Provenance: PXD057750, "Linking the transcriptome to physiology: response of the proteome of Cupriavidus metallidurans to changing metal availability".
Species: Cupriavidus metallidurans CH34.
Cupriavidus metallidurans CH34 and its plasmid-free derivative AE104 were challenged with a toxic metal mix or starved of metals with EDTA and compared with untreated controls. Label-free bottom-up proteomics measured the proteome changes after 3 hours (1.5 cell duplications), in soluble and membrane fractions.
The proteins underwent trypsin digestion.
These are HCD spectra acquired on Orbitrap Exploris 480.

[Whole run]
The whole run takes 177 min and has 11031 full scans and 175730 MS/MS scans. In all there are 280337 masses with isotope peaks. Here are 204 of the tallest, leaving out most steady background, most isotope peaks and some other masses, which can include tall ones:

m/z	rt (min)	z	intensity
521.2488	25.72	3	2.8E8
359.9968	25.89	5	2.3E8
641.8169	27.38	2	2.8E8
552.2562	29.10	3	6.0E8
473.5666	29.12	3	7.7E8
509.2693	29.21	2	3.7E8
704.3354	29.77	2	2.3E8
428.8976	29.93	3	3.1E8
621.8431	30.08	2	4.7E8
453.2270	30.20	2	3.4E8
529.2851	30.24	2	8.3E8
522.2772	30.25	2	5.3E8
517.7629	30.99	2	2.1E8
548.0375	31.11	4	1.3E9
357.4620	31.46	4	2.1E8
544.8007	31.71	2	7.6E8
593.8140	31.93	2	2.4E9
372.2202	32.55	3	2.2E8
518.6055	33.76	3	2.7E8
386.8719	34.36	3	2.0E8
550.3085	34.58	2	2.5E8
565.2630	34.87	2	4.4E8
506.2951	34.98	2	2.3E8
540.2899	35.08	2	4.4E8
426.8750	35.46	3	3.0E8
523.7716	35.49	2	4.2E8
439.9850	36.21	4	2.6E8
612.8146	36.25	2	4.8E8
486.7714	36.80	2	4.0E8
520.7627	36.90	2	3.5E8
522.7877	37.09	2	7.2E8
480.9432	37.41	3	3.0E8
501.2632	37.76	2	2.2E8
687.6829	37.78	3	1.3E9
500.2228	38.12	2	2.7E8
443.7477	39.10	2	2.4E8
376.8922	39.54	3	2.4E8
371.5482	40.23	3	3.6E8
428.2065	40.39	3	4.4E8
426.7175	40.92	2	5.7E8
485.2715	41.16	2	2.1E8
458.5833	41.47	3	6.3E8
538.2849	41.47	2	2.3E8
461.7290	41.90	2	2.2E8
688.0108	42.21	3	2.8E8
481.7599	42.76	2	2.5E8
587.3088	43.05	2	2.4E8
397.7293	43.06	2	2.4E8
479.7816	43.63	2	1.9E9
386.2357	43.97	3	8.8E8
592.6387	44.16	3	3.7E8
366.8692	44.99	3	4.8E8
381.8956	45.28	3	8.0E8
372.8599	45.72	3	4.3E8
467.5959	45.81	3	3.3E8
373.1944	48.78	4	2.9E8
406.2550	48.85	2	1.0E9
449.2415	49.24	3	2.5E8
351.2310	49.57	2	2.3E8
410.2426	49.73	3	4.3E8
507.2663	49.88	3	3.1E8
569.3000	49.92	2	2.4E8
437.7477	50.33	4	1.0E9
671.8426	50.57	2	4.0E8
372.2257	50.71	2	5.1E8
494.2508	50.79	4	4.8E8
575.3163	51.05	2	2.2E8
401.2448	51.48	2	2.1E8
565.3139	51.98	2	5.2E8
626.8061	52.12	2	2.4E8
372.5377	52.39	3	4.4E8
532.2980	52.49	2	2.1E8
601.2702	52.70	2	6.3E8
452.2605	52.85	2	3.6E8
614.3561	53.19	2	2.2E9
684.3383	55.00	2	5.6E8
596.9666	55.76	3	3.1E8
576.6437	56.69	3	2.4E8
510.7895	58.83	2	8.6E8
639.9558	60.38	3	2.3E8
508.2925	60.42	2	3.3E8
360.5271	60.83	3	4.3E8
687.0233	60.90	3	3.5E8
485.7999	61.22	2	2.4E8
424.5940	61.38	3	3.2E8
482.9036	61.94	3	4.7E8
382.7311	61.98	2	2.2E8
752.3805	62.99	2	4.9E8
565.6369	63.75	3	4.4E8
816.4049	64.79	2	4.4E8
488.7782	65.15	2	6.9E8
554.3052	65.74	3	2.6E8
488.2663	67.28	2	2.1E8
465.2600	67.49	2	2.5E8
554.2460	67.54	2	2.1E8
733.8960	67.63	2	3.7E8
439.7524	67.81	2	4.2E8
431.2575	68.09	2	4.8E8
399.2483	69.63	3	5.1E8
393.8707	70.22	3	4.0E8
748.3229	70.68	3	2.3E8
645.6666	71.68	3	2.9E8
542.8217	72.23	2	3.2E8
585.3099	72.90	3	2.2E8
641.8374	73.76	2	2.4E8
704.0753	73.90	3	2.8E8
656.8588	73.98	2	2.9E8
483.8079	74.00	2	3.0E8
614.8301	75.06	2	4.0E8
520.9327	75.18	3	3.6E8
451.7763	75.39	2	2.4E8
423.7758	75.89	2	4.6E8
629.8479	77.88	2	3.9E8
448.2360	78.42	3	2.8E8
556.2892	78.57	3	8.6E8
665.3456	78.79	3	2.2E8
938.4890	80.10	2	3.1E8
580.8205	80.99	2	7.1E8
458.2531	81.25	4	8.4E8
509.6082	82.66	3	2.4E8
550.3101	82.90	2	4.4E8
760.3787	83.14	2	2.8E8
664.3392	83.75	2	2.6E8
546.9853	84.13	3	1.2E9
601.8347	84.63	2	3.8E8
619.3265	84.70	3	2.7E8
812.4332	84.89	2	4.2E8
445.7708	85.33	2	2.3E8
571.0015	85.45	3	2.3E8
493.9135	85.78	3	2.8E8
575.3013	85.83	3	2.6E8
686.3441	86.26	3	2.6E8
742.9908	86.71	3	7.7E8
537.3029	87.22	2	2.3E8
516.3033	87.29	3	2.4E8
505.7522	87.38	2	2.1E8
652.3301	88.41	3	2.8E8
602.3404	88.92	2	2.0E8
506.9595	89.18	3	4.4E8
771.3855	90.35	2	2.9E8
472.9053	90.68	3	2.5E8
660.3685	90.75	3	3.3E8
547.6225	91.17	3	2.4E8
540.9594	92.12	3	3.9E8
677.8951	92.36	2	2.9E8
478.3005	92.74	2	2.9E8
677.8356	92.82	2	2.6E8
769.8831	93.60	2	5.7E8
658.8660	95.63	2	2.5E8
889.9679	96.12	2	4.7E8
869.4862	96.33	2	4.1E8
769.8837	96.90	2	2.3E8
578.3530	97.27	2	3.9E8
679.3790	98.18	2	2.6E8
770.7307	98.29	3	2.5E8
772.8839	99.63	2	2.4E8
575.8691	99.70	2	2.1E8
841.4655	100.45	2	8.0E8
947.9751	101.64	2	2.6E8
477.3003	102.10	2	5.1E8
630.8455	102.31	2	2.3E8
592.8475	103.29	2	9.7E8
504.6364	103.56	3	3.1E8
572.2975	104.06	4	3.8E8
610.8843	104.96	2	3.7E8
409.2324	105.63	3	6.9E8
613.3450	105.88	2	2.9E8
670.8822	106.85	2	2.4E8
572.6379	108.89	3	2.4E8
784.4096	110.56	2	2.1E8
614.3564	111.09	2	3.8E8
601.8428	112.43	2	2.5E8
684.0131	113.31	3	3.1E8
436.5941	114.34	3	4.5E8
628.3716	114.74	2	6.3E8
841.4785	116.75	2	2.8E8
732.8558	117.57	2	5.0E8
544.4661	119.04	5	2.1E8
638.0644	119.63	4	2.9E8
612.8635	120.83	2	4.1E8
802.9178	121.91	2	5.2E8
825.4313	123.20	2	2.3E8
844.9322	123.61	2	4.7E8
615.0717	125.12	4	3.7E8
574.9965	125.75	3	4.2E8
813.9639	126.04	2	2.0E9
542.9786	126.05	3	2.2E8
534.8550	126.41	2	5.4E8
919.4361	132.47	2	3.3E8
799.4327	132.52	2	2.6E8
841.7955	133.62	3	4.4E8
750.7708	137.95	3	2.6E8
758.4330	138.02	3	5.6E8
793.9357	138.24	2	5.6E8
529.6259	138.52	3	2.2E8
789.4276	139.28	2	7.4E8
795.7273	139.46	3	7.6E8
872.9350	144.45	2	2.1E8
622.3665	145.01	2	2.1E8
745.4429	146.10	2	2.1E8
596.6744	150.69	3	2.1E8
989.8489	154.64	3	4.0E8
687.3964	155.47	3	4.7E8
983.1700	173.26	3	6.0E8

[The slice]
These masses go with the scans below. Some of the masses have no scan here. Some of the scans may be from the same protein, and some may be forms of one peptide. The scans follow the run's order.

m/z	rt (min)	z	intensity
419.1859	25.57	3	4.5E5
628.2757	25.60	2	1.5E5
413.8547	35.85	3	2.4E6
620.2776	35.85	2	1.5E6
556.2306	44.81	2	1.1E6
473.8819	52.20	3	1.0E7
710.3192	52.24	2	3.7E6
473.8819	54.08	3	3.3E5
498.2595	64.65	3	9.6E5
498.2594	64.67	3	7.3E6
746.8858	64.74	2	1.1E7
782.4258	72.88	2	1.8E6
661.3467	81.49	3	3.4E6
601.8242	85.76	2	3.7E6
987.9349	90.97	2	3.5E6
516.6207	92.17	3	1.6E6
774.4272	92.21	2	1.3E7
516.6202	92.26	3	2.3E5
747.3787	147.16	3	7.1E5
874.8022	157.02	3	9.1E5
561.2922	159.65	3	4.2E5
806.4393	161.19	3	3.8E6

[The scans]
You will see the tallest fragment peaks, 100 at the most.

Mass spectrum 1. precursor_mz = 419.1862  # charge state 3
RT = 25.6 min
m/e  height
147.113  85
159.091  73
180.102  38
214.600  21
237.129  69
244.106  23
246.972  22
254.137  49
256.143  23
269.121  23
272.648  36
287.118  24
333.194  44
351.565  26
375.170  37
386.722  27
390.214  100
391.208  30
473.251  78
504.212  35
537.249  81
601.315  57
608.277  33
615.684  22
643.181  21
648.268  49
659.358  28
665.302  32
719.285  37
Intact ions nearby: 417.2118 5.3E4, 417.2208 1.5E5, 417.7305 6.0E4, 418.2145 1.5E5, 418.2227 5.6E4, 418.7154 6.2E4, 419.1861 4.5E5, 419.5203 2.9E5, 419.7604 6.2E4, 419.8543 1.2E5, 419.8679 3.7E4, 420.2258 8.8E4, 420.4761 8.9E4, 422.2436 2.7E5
Peak labels:
147.113  y1
159.091  Imm-W
287.118  b5-18^2
333.194  y2
375.170  b3
390.214  y3
473.251  y4-64
504.212  b4
537.249  y4
648.268  b6
665.302  y6
Sequence: KMDESGAM[+15.9949]GWK
Chance of being right: 99%

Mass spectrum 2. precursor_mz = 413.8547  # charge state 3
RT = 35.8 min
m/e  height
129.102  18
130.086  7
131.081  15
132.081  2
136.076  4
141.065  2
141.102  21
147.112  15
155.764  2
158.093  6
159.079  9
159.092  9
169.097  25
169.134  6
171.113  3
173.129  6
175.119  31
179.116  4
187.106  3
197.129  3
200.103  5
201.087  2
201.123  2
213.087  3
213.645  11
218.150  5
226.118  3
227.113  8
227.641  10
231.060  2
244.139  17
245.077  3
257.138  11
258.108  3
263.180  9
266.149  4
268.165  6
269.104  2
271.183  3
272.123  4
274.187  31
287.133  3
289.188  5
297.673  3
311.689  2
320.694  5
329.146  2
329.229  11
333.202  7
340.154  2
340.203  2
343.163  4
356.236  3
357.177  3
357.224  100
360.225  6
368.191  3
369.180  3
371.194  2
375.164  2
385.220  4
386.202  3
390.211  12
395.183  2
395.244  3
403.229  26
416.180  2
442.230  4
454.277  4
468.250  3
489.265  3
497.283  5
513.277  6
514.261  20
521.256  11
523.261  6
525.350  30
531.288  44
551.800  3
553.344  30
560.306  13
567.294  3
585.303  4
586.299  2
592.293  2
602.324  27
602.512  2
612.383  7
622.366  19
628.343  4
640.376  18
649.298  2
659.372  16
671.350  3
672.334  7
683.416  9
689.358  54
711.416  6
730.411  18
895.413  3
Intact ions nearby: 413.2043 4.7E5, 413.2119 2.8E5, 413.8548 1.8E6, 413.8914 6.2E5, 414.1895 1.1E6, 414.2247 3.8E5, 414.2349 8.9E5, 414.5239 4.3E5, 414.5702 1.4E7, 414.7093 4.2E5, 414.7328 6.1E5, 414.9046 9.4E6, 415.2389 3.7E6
Relative to scan 1, this peptide measures about 15.99 Da lighter. Recurring here: that scan's b3, y1 and y3. Moved by the same mass: scan 1's y4 to 521.256.
Peak labels:
129.102  y1-18
130.086  y1-17
147.112  y1
159.092  Imm-W
375.164  b3
390.211  y3
521.256  y4
592.293  y5
Sequence: KMDESGAMGWK
Chance of being right: 90%

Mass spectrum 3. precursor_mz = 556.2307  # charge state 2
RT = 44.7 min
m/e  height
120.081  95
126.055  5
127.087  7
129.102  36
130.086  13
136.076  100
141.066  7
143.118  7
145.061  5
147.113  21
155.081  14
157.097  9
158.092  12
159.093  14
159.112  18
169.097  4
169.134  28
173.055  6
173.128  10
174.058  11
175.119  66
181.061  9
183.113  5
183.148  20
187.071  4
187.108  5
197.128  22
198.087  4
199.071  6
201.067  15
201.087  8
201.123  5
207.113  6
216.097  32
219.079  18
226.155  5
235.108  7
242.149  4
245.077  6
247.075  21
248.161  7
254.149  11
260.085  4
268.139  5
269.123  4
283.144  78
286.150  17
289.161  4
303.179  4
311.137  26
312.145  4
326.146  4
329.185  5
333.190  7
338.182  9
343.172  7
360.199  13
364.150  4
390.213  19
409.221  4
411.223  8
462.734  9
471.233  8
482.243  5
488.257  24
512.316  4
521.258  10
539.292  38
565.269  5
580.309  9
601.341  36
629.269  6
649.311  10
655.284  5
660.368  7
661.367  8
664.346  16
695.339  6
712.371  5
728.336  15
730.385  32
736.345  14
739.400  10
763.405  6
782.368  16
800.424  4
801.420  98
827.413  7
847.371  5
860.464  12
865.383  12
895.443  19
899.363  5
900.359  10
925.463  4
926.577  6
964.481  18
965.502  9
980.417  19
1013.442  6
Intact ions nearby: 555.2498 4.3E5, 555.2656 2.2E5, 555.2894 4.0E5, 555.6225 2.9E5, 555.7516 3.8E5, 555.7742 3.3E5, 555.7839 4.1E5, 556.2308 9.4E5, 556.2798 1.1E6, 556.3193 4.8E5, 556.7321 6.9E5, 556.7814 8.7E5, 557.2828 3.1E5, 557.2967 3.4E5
Compared with scan 2, this peptide measures about 128.10 Da lighter. Shared peaks include that scan's y1, y3 and y4. Shifted by that mass: that scan's b3 to 247.075 (b2 here).
Peak labels:
129.102  y1-18
130.086  y1-17
147.113  y1
159.093  Imm-W
219.079  a2
247.075  b2
333.190  y2
390.213  y3
521.258  y4
649.311  y6
736.345  y7
847.371  y8-18
865.383  y8
980.417  y9
Sequence: MDESGAMGWK
Chance of being right: 90%

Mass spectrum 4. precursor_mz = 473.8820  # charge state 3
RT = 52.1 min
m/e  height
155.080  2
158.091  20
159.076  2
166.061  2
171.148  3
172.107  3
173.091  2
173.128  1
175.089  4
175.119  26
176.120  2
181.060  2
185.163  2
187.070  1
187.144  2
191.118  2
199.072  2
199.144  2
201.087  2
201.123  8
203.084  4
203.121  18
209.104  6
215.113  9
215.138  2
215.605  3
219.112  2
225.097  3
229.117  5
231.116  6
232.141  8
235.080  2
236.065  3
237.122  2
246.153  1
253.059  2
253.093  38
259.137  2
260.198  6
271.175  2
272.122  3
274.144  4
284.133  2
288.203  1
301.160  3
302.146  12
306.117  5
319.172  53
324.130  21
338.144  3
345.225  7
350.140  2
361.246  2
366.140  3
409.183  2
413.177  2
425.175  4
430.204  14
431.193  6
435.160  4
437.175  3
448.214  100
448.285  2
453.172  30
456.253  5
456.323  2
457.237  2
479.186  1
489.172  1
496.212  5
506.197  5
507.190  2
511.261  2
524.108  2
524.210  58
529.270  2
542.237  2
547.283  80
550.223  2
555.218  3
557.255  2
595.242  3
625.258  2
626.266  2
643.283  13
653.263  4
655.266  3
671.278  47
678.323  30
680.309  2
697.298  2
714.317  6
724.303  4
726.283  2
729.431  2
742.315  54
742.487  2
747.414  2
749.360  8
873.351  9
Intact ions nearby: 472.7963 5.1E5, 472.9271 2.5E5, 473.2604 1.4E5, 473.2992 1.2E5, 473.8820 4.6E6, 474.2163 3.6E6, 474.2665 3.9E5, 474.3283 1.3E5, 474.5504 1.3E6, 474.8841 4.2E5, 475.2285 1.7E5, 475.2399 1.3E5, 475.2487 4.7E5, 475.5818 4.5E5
Peak labels:
158.091  y1-17
173.091  AE-28 internal
175.089  AM-28 internal
175.119  y1
176.120  y1 M+1
191.118  AF-28 internal
201.087  AE internal
201.123  VE-28 internal
203.084  AM internal
203.121  MV-28 internal
209.104  HA internal
215.113  y2-17
215.605  y4-18^2
219.112  AF internal
225.097  a2
229.117  VE internal
231.116  MV internal
232.141  y2
235.080  b2-18
253.093  b2
272.122  AEA internal
274.144  y5^2
301.160  y3-18
302.146  y3-17
306.117  b3-18
319.172  y3
324.130  b3
338.144  HAE internal
409.183  HAEA internal
425.175  a4
430.204  y4-18
431.193  y4-17
435.160  b4-18
448.214  y4
453.172  b4
496.212  a5
506.197  b5-18
524.210  b5
529.270  y5-18
542.237  b10-18^2
547.283  y5
643.283  a6
653.263  b6-18
671.278  b6
678.323  y6
714.317  a7
724.303  b7-18
742.315  b7
749.360  y7
873.351  b8
Sequence: DHAEAFAMVESGR
Chance of being right: 99%

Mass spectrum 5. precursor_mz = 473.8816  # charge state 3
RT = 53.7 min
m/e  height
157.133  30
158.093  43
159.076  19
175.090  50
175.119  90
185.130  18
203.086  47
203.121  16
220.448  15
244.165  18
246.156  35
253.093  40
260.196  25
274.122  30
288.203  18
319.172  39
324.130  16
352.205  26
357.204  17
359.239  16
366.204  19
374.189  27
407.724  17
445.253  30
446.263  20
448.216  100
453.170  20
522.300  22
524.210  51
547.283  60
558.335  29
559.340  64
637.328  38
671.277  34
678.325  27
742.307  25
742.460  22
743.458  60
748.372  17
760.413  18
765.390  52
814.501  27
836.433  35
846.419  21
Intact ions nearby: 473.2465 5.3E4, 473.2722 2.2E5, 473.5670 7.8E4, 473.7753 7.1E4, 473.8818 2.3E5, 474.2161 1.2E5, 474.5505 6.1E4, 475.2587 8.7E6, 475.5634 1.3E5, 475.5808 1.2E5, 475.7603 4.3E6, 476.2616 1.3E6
Same precursor as scan 4, but 2 min later. The peaks in common include scan 4's b5, b6, b7, y1, y3, y4, y5 and y6.
Peak labels:
158.093  y1-17
175.119  y1
253.093  b2
319.172  y3
324.130  b3
448.216  y4
453.170  b4
524.210  b5
547.283  y5
671.277  b6
678.325  y6
742.307  b7
Sequence: DHAEAFAMVESGR
Chance of being right: 99%
Another precursor seems to contribute: MAALLQAAR/2 at m/z 472.77, with b2 203.086, y2 246.156, b3 274.122, y4 445.253, y5 558.335, y7 742.460

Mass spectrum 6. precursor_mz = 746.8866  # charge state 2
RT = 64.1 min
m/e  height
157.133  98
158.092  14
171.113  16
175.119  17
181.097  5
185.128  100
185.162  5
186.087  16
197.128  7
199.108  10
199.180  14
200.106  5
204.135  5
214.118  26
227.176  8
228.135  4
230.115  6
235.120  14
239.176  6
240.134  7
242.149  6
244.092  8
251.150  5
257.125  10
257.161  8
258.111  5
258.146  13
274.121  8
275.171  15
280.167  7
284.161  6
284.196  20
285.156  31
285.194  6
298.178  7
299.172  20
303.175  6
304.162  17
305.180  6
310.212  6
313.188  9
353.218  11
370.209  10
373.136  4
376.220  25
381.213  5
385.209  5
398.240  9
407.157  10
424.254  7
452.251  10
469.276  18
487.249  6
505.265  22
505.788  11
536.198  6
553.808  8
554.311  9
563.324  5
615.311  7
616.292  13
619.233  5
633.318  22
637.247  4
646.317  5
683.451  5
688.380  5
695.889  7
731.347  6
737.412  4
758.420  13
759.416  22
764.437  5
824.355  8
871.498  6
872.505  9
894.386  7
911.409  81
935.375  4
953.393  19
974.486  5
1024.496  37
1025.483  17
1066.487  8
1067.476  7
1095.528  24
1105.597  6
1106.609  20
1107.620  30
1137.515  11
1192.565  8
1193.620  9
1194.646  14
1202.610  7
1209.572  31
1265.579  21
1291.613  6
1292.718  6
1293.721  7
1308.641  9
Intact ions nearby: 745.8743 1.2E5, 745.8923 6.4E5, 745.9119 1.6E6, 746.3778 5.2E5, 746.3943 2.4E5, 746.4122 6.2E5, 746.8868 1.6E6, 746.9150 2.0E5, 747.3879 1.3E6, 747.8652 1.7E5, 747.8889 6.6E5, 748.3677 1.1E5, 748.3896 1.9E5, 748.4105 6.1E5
Peak labels:
157.133  a2
158.092  NA-28 internal
185.128  b2
186.087  NA internal
214.118  VN internal
230.115  TQ internal
244.092  DQ internal
257.161  y2-18
258.146  y2-17
275.171  y2
284.196  b3
285.156  VNA internal
299.172  NAI internal
373.136  DQE internal
376.220  y3
381.213  b4-17
398.240  b4
407.157  YDQ internal
452.251  b5-17
469.276  b5
487.249  y4-18
505.265  y4
536.198  YDQE internal
615.311  y5-18
616.292  y5-17
633.318  y5
646.317  y11-17^2
894.386  y7-17
911.409  y7
1024.496  y8
1095.528  y9
1209.572  y10
1291.613  y11-17
1308.641  y11
Sequence: ALVNAIYDQETQK
Chance of being right: 99%
Another precursor seems to contribute: TPVSPHLAAALEGAR/2 at m/z 745.41, with y1 175.119, b2 199.108, b3 298.178, y3 303.175, b4 385.209, y8 758.420, y9 871.498

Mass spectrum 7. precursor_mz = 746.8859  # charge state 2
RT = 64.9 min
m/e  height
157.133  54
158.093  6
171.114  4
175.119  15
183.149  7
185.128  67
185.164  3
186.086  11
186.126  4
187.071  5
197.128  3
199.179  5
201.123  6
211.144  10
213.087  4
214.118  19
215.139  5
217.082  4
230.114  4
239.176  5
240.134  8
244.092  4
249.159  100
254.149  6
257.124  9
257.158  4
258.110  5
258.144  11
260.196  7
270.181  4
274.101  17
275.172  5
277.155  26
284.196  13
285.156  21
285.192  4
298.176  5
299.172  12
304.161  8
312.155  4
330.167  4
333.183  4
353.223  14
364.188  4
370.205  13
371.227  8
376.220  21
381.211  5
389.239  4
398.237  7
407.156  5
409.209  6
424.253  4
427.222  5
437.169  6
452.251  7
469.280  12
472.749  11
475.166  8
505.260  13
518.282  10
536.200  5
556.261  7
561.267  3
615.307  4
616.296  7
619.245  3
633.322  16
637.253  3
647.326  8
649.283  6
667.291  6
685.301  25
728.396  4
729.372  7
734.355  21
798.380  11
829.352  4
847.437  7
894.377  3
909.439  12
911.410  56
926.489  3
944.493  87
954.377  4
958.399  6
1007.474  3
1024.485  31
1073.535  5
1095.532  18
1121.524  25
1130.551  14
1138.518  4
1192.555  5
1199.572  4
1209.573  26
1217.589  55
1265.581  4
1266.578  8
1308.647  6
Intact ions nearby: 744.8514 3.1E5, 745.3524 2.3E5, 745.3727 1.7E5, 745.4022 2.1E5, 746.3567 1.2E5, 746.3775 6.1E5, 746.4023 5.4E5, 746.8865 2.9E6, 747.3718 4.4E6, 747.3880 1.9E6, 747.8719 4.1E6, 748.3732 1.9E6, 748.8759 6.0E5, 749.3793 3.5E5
Same precursor as scan 6. The peaks in common include that scan's y3, y4, y5, y7, y8, y9, y10 and y11.
Peak labels:
157.133  a2
185.128  b2
258.144  y2-17
275.172  y2
284.196  b3
285.156  VNA internal
299.172  NAI internal
376.220  y3
381.211  b4-17
398.237  b4
407.156  YDQ internal
452.251  b5-17
469.280  b5
505.260  y4
536.200  YDQE internal
615.307  y5-18
616.296  y5-17
633.322  y5
728.396  b7-17
894.377  y7-17
911.410  y7
1007.474  y8-17
1024.485  y8
1095.532  y9
1192.555  y10-17
1209.573  y10
1308.647  y11
Sequence: ALVNAIYDQETQK
Chance of being right: 99%
Another precursor seems to contribute: YLSGEPLSEEEIK/2 at m/z 747.37, with y2 260.196, b2 277.155, b3 364.188, y3 389.239, y4 518.282, y5 647.326, y6 734.355, y7 847.437, y8 944.493, y9 1073.535, y10 1130.551, y11 1217.589

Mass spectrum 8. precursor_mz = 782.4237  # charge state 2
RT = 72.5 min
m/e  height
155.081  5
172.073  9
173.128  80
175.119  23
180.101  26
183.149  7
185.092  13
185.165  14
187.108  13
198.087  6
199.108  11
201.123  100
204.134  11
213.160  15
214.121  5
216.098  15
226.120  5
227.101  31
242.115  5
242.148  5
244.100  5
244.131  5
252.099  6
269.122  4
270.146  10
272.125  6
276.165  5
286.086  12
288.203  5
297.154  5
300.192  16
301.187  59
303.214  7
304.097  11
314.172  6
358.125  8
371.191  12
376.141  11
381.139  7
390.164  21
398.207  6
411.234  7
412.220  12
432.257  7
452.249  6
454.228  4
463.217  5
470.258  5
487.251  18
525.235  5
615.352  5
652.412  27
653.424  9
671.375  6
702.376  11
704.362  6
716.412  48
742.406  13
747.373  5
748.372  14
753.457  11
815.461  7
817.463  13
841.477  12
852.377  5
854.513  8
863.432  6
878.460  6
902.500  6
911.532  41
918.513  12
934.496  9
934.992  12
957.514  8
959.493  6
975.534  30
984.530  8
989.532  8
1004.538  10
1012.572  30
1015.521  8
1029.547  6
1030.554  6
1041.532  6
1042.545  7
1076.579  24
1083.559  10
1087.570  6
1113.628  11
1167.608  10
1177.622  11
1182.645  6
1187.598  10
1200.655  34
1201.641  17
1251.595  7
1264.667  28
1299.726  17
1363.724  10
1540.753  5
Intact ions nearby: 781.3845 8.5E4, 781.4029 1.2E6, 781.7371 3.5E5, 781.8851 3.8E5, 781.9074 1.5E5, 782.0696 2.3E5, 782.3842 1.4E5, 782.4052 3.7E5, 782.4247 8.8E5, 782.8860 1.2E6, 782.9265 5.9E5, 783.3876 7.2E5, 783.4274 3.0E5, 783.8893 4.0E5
Peak labels:
173.128  a2
175.119  y1
201.123  b2
288.203  y2
300.192  b3
470.258  b5-18
652.412  y6-64
716.412  y6
753.457  y7-64
817.463  y7
854.513  y8-64
911.532  y9-64
918.513  y8
957.514  y9-18
975.534  y9
1076.579  y10
1113.628  y11-64
1177.622  y11
1200.655  y12-64
1264.667  y12
1299.726  y13-64
1363.724  y13
Sequence: TVVSTTGTTPLAM[+15.9949]IR
Chance of being right: 99%
Another precursor seems to contribute: GNPEYYVAEIQPGK/2 at m/z 782.89, with b2 172.073, y2 204.134, b3 269.122, y3 301.187, y6 671.375, y7 742.406, y8 841.477, y9 1004.538, y10 1167.608

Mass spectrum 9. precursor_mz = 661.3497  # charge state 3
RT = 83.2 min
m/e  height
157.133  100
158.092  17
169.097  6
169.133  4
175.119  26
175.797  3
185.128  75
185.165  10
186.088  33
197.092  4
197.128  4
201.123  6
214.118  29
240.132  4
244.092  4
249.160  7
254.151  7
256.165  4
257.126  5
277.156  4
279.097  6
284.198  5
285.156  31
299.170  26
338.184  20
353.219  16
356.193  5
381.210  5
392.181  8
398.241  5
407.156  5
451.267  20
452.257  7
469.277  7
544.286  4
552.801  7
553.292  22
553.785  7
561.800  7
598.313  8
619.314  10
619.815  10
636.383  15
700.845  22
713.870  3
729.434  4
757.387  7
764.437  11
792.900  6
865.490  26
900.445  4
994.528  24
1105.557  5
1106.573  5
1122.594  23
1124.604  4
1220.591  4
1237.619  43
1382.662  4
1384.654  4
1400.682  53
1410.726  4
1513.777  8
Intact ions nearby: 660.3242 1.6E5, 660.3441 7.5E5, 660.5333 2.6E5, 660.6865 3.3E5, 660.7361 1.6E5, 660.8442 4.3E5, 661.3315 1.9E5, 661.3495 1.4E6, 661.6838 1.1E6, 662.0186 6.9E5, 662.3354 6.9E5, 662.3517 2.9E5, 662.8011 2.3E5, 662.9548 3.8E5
Compared with scan 6, this peptide measures about 489.27 Da heavier. Recurring here: that scan's b2, b3, b4 and b5. Shifted by that mass: that scan's y2 to 764.437 (y5 here), y3 to 865.490 (y6 here), y4 to 994.528 (y7 here), y5 to 1122.594 (y8 here), y7 to 1400.682 (y10 here).
Peak labels:
157.133  a2
158.092  y1-17
175.119  y1
185.128  b2
186.088  NA internal
214.118  VN internal
244.092  DQ internal
249.160  IY-28 internal
277.156  IY internal
279.097  YD internal
284.198  b3
285.156  VNA internal
299.170  NAI internal
338.184  y2
381.210  b4-17
392.181  IYD internal
398.241  b4
407.156  YDQ internal
451.267  y3
452.257  b5-17
469.277  b5
552.801  y8-18^2
553.292  y8-17^2
561.800  y8^2
619.314  y9^2
619.815  y9^2 M+1
636.383  y4
700.845  y10^2
757.387  y11^2
764.437  y5
792.900  y12^2
865.490  y6
994.528  y7
1105.557  y8-17
1122.594  y8
1220.591  y9-17
1237.619  y9
1382.662  y10-18
1400.682  y10
1513.777  y11
Sequence: ALVNAIYDQETQK[+57.0215]LYR
Chance of being right: 75%

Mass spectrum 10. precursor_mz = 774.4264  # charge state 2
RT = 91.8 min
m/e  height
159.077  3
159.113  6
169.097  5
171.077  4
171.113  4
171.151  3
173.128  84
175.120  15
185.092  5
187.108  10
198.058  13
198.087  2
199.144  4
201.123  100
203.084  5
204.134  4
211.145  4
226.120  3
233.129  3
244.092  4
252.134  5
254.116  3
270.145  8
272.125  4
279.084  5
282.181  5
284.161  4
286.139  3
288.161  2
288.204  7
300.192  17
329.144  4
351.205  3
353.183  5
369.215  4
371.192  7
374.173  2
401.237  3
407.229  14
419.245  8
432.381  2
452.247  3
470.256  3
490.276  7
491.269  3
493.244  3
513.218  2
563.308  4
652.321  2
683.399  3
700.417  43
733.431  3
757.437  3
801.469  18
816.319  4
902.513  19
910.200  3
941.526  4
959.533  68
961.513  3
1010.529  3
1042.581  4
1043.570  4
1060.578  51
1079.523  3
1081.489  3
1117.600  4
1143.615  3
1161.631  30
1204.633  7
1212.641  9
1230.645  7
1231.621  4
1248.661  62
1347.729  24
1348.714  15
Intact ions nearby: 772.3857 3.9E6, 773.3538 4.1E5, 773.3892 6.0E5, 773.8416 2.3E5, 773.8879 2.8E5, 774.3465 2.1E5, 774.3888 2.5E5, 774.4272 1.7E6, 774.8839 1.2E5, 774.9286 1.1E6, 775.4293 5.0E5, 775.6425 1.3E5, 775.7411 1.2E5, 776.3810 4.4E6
Against scan 8, the neutral mass is about 15.99 Da lighter. The peaks in common include scan 8's b2, b3, y1 and y2. Moved by the same mass: scan 8's y6 to 700.417, y7 to 801.469, y8 to 902.513, y9 to 959.533, y10 to 1060.578.
Peak labels:
159.077  TG internal
159.113  VS-28 internal
169.097  VS-18 internal
171.151  VV-28 internal
173.128  a2
175.120  y1
187.108  VS internal
199.144  VV internal
201.123  b2
203.084  AM internal
211.145  PL internal
282.181  b3-18
288.204  y2
300.192  b3
369.215  b4-18
401.237  y7^2
419.245  y3
470.256  b5-18
490.276  y4
683.399  y6-17
700.417  y6
801.469  y7
902.513  y8
941.526  y9-18
959.533  y9
1042.581  y10-18
1060.578  y10
1143.615  y11-18
1161.631  y11
1230.645  y12-18
1248.661  y12
1347.729  y13
Sequence: TVVSTTGTTPLAMIR
Chance of being right: 99%

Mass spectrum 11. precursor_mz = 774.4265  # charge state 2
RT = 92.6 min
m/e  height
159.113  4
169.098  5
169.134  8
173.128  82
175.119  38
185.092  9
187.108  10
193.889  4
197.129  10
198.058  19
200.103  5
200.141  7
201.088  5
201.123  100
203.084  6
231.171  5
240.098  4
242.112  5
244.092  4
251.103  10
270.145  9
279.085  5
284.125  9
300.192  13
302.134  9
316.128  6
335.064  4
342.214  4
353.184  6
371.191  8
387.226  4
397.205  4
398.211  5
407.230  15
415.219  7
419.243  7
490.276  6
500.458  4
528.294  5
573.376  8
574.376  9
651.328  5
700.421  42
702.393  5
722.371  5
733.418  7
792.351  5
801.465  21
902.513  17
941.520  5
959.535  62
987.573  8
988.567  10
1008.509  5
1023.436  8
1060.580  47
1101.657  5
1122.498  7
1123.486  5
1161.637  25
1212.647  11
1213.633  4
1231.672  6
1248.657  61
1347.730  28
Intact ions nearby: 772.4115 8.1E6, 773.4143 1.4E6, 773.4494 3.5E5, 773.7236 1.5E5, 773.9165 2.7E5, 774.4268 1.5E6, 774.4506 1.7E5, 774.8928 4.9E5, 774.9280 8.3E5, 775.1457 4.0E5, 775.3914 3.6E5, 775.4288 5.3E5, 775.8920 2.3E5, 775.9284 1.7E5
The same precursor as scan 10. Shared peaks include that scan's y6, y7, y8, y9, y10, y11, y12 and y13.
Peak labels:
159.113  VS-28 internal
169.098  VS-18 internal
173.128  a2
175.119  y1
187.108  VS internal
201.123  b2
203.084  AM internal
300.192  b3
387.226  b4
419.243  y3
490.276  y4
700.421  y6
801.465  y7
902.513  y8
941.520  y9-18
959.535  y9
1060.580  y10
1161.637  y11
1248.657  y12
1347.730  y13
Sequence: TVVSTTGTTPLAMIR
Chance of being right: 99%

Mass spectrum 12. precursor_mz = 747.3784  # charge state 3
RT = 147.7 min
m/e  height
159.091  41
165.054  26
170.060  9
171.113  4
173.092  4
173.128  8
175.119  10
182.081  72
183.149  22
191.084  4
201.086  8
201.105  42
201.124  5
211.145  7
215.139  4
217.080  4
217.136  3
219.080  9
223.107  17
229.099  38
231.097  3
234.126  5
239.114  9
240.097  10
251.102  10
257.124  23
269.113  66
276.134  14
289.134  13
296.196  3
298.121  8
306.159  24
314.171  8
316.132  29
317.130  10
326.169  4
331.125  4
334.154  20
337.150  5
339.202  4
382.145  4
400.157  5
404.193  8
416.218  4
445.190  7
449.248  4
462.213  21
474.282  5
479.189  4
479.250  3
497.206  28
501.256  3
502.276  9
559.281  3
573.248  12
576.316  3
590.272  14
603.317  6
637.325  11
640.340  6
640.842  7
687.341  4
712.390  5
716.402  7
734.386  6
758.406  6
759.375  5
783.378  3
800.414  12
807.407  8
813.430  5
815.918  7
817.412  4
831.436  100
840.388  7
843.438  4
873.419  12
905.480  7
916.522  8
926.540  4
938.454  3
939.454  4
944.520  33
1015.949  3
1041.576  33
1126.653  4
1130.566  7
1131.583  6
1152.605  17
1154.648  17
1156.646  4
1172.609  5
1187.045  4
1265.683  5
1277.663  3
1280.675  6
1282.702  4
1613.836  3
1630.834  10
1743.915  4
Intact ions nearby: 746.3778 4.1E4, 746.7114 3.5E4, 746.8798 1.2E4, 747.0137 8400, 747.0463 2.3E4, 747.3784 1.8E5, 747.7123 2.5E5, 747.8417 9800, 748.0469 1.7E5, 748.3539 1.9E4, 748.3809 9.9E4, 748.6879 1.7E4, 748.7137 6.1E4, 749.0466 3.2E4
Peak labels:
159.091  Imm-W
182.081  y1
251.102  y2-18
269.113  y2
298.121  PMS-18 internal
306.159  a2
316.132  PMS internal
326.169  DIP internal
334.154  b2
339.202  QPI internal
382.145  y3-18
400.157  y3
404.193  FQQ internal
445.190  b3-17
462.213  b3
479.189  y4-18
497.206  y4
502.276  PPHGI internal
573.248  b4-17
590.272  b4
758.406  b13^2
783.378  b6-17
800.414  b6
807.407  b14-17^2
815.918  b14^2
939.454  y8
1131.583  b9
1630.834  b14
1743.915  b15
Sequence: WFQQPIPPHGITLDIPMSY
Chance of being right: 99%

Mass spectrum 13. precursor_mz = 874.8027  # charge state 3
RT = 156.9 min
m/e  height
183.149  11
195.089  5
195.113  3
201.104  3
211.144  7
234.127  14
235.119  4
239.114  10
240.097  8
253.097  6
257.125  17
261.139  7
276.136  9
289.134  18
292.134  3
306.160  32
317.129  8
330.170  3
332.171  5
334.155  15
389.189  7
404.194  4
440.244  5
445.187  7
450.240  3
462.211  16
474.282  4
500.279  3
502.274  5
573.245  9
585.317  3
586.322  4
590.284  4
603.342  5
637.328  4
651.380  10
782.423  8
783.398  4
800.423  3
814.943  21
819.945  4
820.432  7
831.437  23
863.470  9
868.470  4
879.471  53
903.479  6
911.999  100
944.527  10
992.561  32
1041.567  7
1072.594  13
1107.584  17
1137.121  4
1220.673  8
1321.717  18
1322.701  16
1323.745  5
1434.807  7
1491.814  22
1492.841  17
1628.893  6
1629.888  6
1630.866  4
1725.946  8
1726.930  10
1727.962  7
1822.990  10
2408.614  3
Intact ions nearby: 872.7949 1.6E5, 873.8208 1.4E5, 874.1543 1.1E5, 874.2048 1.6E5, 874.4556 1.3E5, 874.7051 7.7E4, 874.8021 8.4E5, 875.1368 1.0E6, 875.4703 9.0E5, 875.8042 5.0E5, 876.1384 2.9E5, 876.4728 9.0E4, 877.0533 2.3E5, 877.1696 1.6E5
Relative to scan 12, this peptide measures about 382.27 Da heavier. Recurring here: scan 12's b2, b3, b4, b6 and b14. Shifted by that mass: scan 12's y2 to 651.380 (y5 here), y3 to 782.423 (y6 here), y4 to 879.471 (y7 here), y8 to 1321.717 (y11 here).
Peak labels:
183.149  PI-28 internal
195.089  HG internal
195.113  PP internal
211.144  PI internal
235.119  PH internal
257.125  QQ internal
276.136  FQ internal
306.160  a2
332.171  PPH internal
334.155  b2
404.194  FQQ internal
440.244  y7^2
445.187  b3-17
462.211  b3
502.274  PPHGI internal
573.245  b4-17
590.284  b4
651.380  y5
782.423  y6
783.398  b6-17
800.423  b6
814.943  y14^2
863.470  y15^2
879.471  y7
903.479  y16-17^2
911.999  y16^2
992.561  y8
1072.594  y19-17^2
1107.584  y9
1220.673  y10
1321.717  y11
1434.807  y12
1491.814  y13
1628.893  y14
1629.888  y14 M+1
1630.866  b14
1725.946  y15
1822.990  y16
Sequence: WFQQPIPPHGITLDIPMSYLLR
Chance of being right: 99%

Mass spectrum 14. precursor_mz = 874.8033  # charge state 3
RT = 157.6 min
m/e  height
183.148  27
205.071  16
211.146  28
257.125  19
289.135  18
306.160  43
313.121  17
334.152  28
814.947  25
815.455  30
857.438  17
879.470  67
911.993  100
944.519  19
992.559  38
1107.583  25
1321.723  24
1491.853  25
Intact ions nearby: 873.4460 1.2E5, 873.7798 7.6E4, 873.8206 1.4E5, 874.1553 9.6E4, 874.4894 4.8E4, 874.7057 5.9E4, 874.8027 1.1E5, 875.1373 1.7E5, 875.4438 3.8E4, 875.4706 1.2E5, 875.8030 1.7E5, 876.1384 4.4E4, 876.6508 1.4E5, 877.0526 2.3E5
The same precursor as scan 13. Shared peaks include that scan's b2, y7, y8, y9, y11, y14^2 and y16^2.
Peak labels:
257.125  QQ internal
306.160  a2
334.152  b2
814.947  y14^2
815.455  y14^2 M+1
879.470  y7
911.993  y16^2
992.559  y8
1107.583  y9
1321.723  y11
1491.853  y13
Sequence: WFQQPIPPHGITLDIPMSYLLR
Chance of being right: 90%

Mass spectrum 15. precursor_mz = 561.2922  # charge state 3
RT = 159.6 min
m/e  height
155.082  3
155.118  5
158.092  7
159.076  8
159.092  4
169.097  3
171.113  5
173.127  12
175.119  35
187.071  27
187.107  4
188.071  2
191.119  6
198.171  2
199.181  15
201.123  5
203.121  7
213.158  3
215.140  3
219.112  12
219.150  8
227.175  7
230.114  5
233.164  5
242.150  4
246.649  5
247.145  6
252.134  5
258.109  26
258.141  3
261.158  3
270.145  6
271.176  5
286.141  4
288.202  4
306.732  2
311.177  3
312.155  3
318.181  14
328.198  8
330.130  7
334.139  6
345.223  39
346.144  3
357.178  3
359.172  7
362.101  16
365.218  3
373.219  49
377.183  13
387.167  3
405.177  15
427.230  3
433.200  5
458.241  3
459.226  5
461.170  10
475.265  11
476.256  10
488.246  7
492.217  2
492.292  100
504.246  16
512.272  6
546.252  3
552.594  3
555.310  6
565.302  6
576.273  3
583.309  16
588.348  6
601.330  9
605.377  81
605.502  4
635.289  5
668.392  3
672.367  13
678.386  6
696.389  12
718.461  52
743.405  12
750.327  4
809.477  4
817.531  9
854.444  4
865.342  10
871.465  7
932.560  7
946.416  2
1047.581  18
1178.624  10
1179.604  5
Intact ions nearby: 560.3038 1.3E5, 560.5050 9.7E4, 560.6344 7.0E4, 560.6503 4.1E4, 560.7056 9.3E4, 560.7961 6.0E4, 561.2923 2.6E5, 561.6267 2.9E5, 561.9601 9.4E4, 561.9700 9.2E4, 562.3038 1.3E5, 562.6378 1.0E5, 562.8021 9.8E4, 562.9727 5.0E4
Peak labels:
158.092  y1-17
159.076  a2
171.113  GL internal
175.119  y1
187.071  b2
191.119  AF-28 internal
199.181  LL-28 internal
213.158  VL internal
219.112  AF internal
219.150  FV-28 internal
227.175  LL internal
230.114  a3
233.164  LF-28 internal
246.649  y4^2
247.145  FV internal
258.109  b3
261.158  LF internal
271.176  y2-17
288.202  y2
318.181  AFV internal
328.198  y3-17
330.130  DDV internal
334.139  DAF internal
345.223  y3
346.144  VMD internal
362.101  MDD internal
377.183  a4
387.167  b4-18
405.177  b4
461.170  VMDD internal
475.265  y4-17
492.292  y4
504.246  b5
588.348  y5-17
605.377  y5
635.289  b6
718.461  y6
817.531  y7
865.342  b8
932.560  y8
1047.581  y9
1178.624  y10
Sequence: ADAFVMDDVLLFGLR
Chance of being right: 99%

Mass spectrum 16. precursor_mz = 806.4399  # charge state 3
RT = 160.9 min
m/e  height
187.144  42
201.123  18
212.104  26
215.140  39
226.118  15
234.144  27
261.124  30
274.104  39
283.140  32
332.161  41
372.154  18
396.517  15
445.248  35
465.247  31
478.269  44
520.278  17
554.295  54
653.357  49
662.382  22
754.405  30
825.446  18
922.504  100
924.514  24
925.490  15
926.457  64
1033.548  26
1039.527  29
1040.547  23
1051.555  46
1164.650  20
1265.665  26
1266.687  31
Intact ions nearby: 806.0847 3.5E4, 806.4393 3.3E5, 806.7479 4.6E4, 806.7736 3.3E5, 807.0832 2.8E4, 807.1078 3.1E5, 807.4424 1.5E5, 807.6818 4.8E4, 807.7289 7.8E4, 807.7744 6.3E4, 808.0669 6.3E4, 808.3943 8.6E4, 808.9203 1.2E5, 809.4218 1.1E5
Peak labels:
187.144  LT-28 internal
201.123  SL internal
212.104  b2
215.140  LT internal
234.144  y2
261.124  PY internal
274.104  TGD internal
283.140  b3
332.161  PYA internal
445.248  IMLS internal
465.247  b5-18
478.269  y4
554.295  b6
653.357  b7
662.382  y6
754.405  b8
825.446  y7
922.504  y8
926.457  b10
1033.548  y9-18
1039.527  b11
1051.555  y9
1164.650  y10
1265.665  y11
Sequence: NPASLAVTGDLLTIEPYAIMLSK
Chance of being right: 98%

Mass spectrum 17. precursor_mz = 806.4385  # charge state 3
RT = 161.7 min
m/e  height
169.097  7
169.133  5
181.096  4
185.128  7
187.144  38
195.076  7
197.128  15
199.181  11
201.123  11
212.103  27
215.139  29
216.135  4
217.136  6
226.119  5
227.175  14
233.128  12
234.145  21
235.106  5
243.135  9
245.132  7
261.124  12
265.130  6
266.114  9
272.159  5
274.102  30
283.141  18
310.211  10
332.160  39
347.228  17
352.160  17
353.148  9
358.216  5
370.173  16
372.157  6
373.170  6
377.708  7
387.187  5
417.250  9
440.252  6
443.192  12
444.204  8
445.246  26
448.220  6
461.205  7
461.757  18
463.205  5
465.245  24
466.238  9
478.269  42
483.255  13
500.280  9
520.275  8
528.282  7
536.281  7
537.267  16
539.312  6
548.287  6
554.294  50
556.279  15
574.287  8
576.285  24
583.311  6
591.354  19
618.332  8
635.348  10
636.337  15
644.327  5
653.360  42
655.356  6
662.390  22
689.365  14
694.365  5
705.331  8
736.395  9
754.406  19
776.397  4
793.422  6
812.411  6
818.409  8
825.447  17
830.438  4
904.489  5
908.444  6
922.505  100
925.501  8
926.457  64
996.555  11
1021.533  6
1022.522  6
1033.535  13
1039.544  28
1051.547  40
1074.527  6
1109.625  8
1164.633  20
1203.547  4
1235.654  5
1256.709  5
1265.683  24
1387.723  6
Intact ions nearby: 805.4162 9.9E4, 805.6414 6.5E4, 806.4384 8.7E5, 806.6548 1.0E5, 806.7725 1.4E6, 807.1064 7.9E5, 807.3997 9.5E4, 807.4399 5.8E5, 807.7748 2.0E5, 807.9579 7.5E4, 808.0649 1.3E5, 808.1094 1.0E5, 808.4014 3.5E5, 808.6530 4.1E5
The same precursor as scan 16. Shared peaks include scan 16's y2, y4, y6, y7, y8, y9, y10 and y11.
Peak labels:
169.097  PA internal
185.128  LA internal
187.144  LT-28 internal
195.076  b2-17
197.128  LT-18 internal
199.181  LL-28 internal
201.123  SL internal
212.103  b2
215.139  LT internal
216.135  y2-18
217.136  IM-28 internal
227.175  LL internal
233.128  PY-28 internal
234.145  y2
235.106  YA internal
243.135  IE internal
245.132  IM internal
261.124  PY internal
265.130  b3-18
266.114  b3-17
272.159  ASL internal
274.102  TGD internal
283.141  b3
332.160  PYA internal
347.228  y3
352.160  b4-18
353.148  b4-17
358.216  IML internal
370.173  b4
373.170  VTGD internal
387.187  TGDL internal
440.252  PASLA internal
445.246  PYAI internal
461.205  EPYA internal
461.757  y8^2
465.245  b5-18
478.269  y4
483.255  b5
536.281  b6-18
537.267  b6-17
554.294  b6
576.285  PYAIM internal
591.354  y5
635.348  b7-18
636.337  b7-17
653.360  b7
662.390  y6
689.365  PYAIML internal
736.395  b8-18
754.406  b8
793.422  b9-18
825.447  y7
904.489  y8-18
908.444  b10-18
922.505  y8
926.457  b10
1021.533  b11-18
1022.522  b11-17
1033.535  y9-18
1039.544  b11
1051.547  y9
1164.633  y10
1235.654  b13-18
1265.683  y11
Sequence: NPASLAVTGDLLTIEPYAIMLSK
Chance of being right: 99%

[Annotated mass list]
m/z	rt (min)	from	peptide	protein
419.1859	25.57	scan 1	KMDESGAM[+15.9949]GWK	ABC-type transporter, periplasmic component, probable glutamate and aspartate transporter (Q1LKA9)
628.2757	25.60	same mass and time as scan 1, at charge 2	KMDESGAM[+15.9949]GWK	ABC-type transporter, periplasmic component, probable glutamate and aspartate transporter (Q1LKA9)
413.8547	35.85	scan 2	KMDESGAMGWK	ABC-type transporter, periplasmic component, probable glutamate and aspartate transporter (Q1LKA9)
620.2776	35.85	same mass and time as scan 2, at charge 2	KMDESGAMGWK	ABC-type transporter, periplasmic component, probable glutamate and aspartate transporter (Q1LKA9)
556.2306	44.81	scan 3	MDESGAMGWK	ABC-type transporter, periplasmic component, probable glutamate and aspartate transporter (Q1LKA9)
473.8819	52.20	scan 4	DHAEAFAMVESGR	ABC-type transporter, periplasmic component, probable glutamate and aspartate transporter (Q1LKA9)
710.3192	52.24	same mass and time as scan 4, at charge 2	DHAEAFAMVESGR	ABC-type transporter, periplasmic component, probable glutamate and aspartate transporter (Q1LKA9)
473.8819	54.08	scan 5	DHAEAFAMVESGR	ABC-type transporter, periplasmic component, probable glutamate and aspartate transporter (Q1LKA9)
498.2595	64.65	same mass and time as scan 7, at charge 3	ALVNAIYDQETQK	ABC-type transporter, periplasmic component, probable glutamate and aspartate transporter (Q1LKA9)
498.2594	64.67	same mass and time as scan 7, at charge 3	ALVNAIYDQETQK	ABC-type transporter, periplasmic component, probable glutamate and aspartate transporter (Q1LKA9)
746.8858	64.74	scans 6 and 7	ALVNAIYDQETQK	ABC-type transporter, periplasmic component, probable glutamate and aspartate transporter (Q1LKA9)
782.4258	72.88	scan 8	TVVSTTGTTPLAM[+15.9949]IR	ABC-type transporter, periplasmic component, probable glutamate and aspartate transporter (Q1LKA9)
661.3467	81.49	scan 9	ALVNAIYDQETQK[+57.0215]LYR (uncertain)	ABC-type transporter, periplasmic component, probable glutamate and aspartate transporter (Q1LKA9), if the peptide is right
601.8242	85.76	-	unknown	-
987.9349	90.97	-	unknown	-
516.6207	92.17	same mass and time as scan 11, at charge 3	TVVSTTGTTPLAMIR	ABC-type transporter, periplasmic component, probable glutamate and aspartate transporter (Q1LKA9)
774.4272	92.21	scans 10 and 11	TVVSTTGTTPLAMIR	ABC-type transporter, periplasmic component, probable glutamate and aspartate transporter (Q1LKA9)
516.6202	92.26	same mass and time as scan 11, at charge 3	TVVSTTGTTPLAMIR	ABC-type transporter, periplasmic component, probable glutamate and aspartate transporter (Q1LKA9)
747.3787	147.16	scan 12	WFQQPIPPHGITLDIPMSY	ABC-type transporter, periplasmic component, probable glutamate and aspartate transporter (Q1LKA9)
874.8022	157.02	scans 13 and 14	WFQQPIPPHGITLDIPMSYLLR	ABC-type transporter, periplasmic component, probable glutamate and aspartate transporter (Q1LKA9)
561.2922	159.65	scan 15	ADAFVMDDVLLFGLR	ABC-type transporter, periplasmic component, probable glutamate and aspartate transporter (Q1LKA9)
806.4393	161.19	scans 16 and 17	NPASLAVTGDLLTIEPYAIMLSK	ABC-type transporter, periplasmic component, probable glutamate and aspartate transporter (Q1LKA9)

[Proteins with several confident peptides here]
- Scans 1, 2, 3, 4, 5, 6, 7, 8, 10, 11, 12, 13, 14, 15, 16 and 17: 9 peptides of ABC-type transporter, periplasmic component, probable glutamate and aspartate transporter (Rmet_2540, Q1LKA9). These scans cover residues 163-188, 194-221, 226-248, 260-272 and 277-298 of its 310 residues. Scan 9 may belong here too.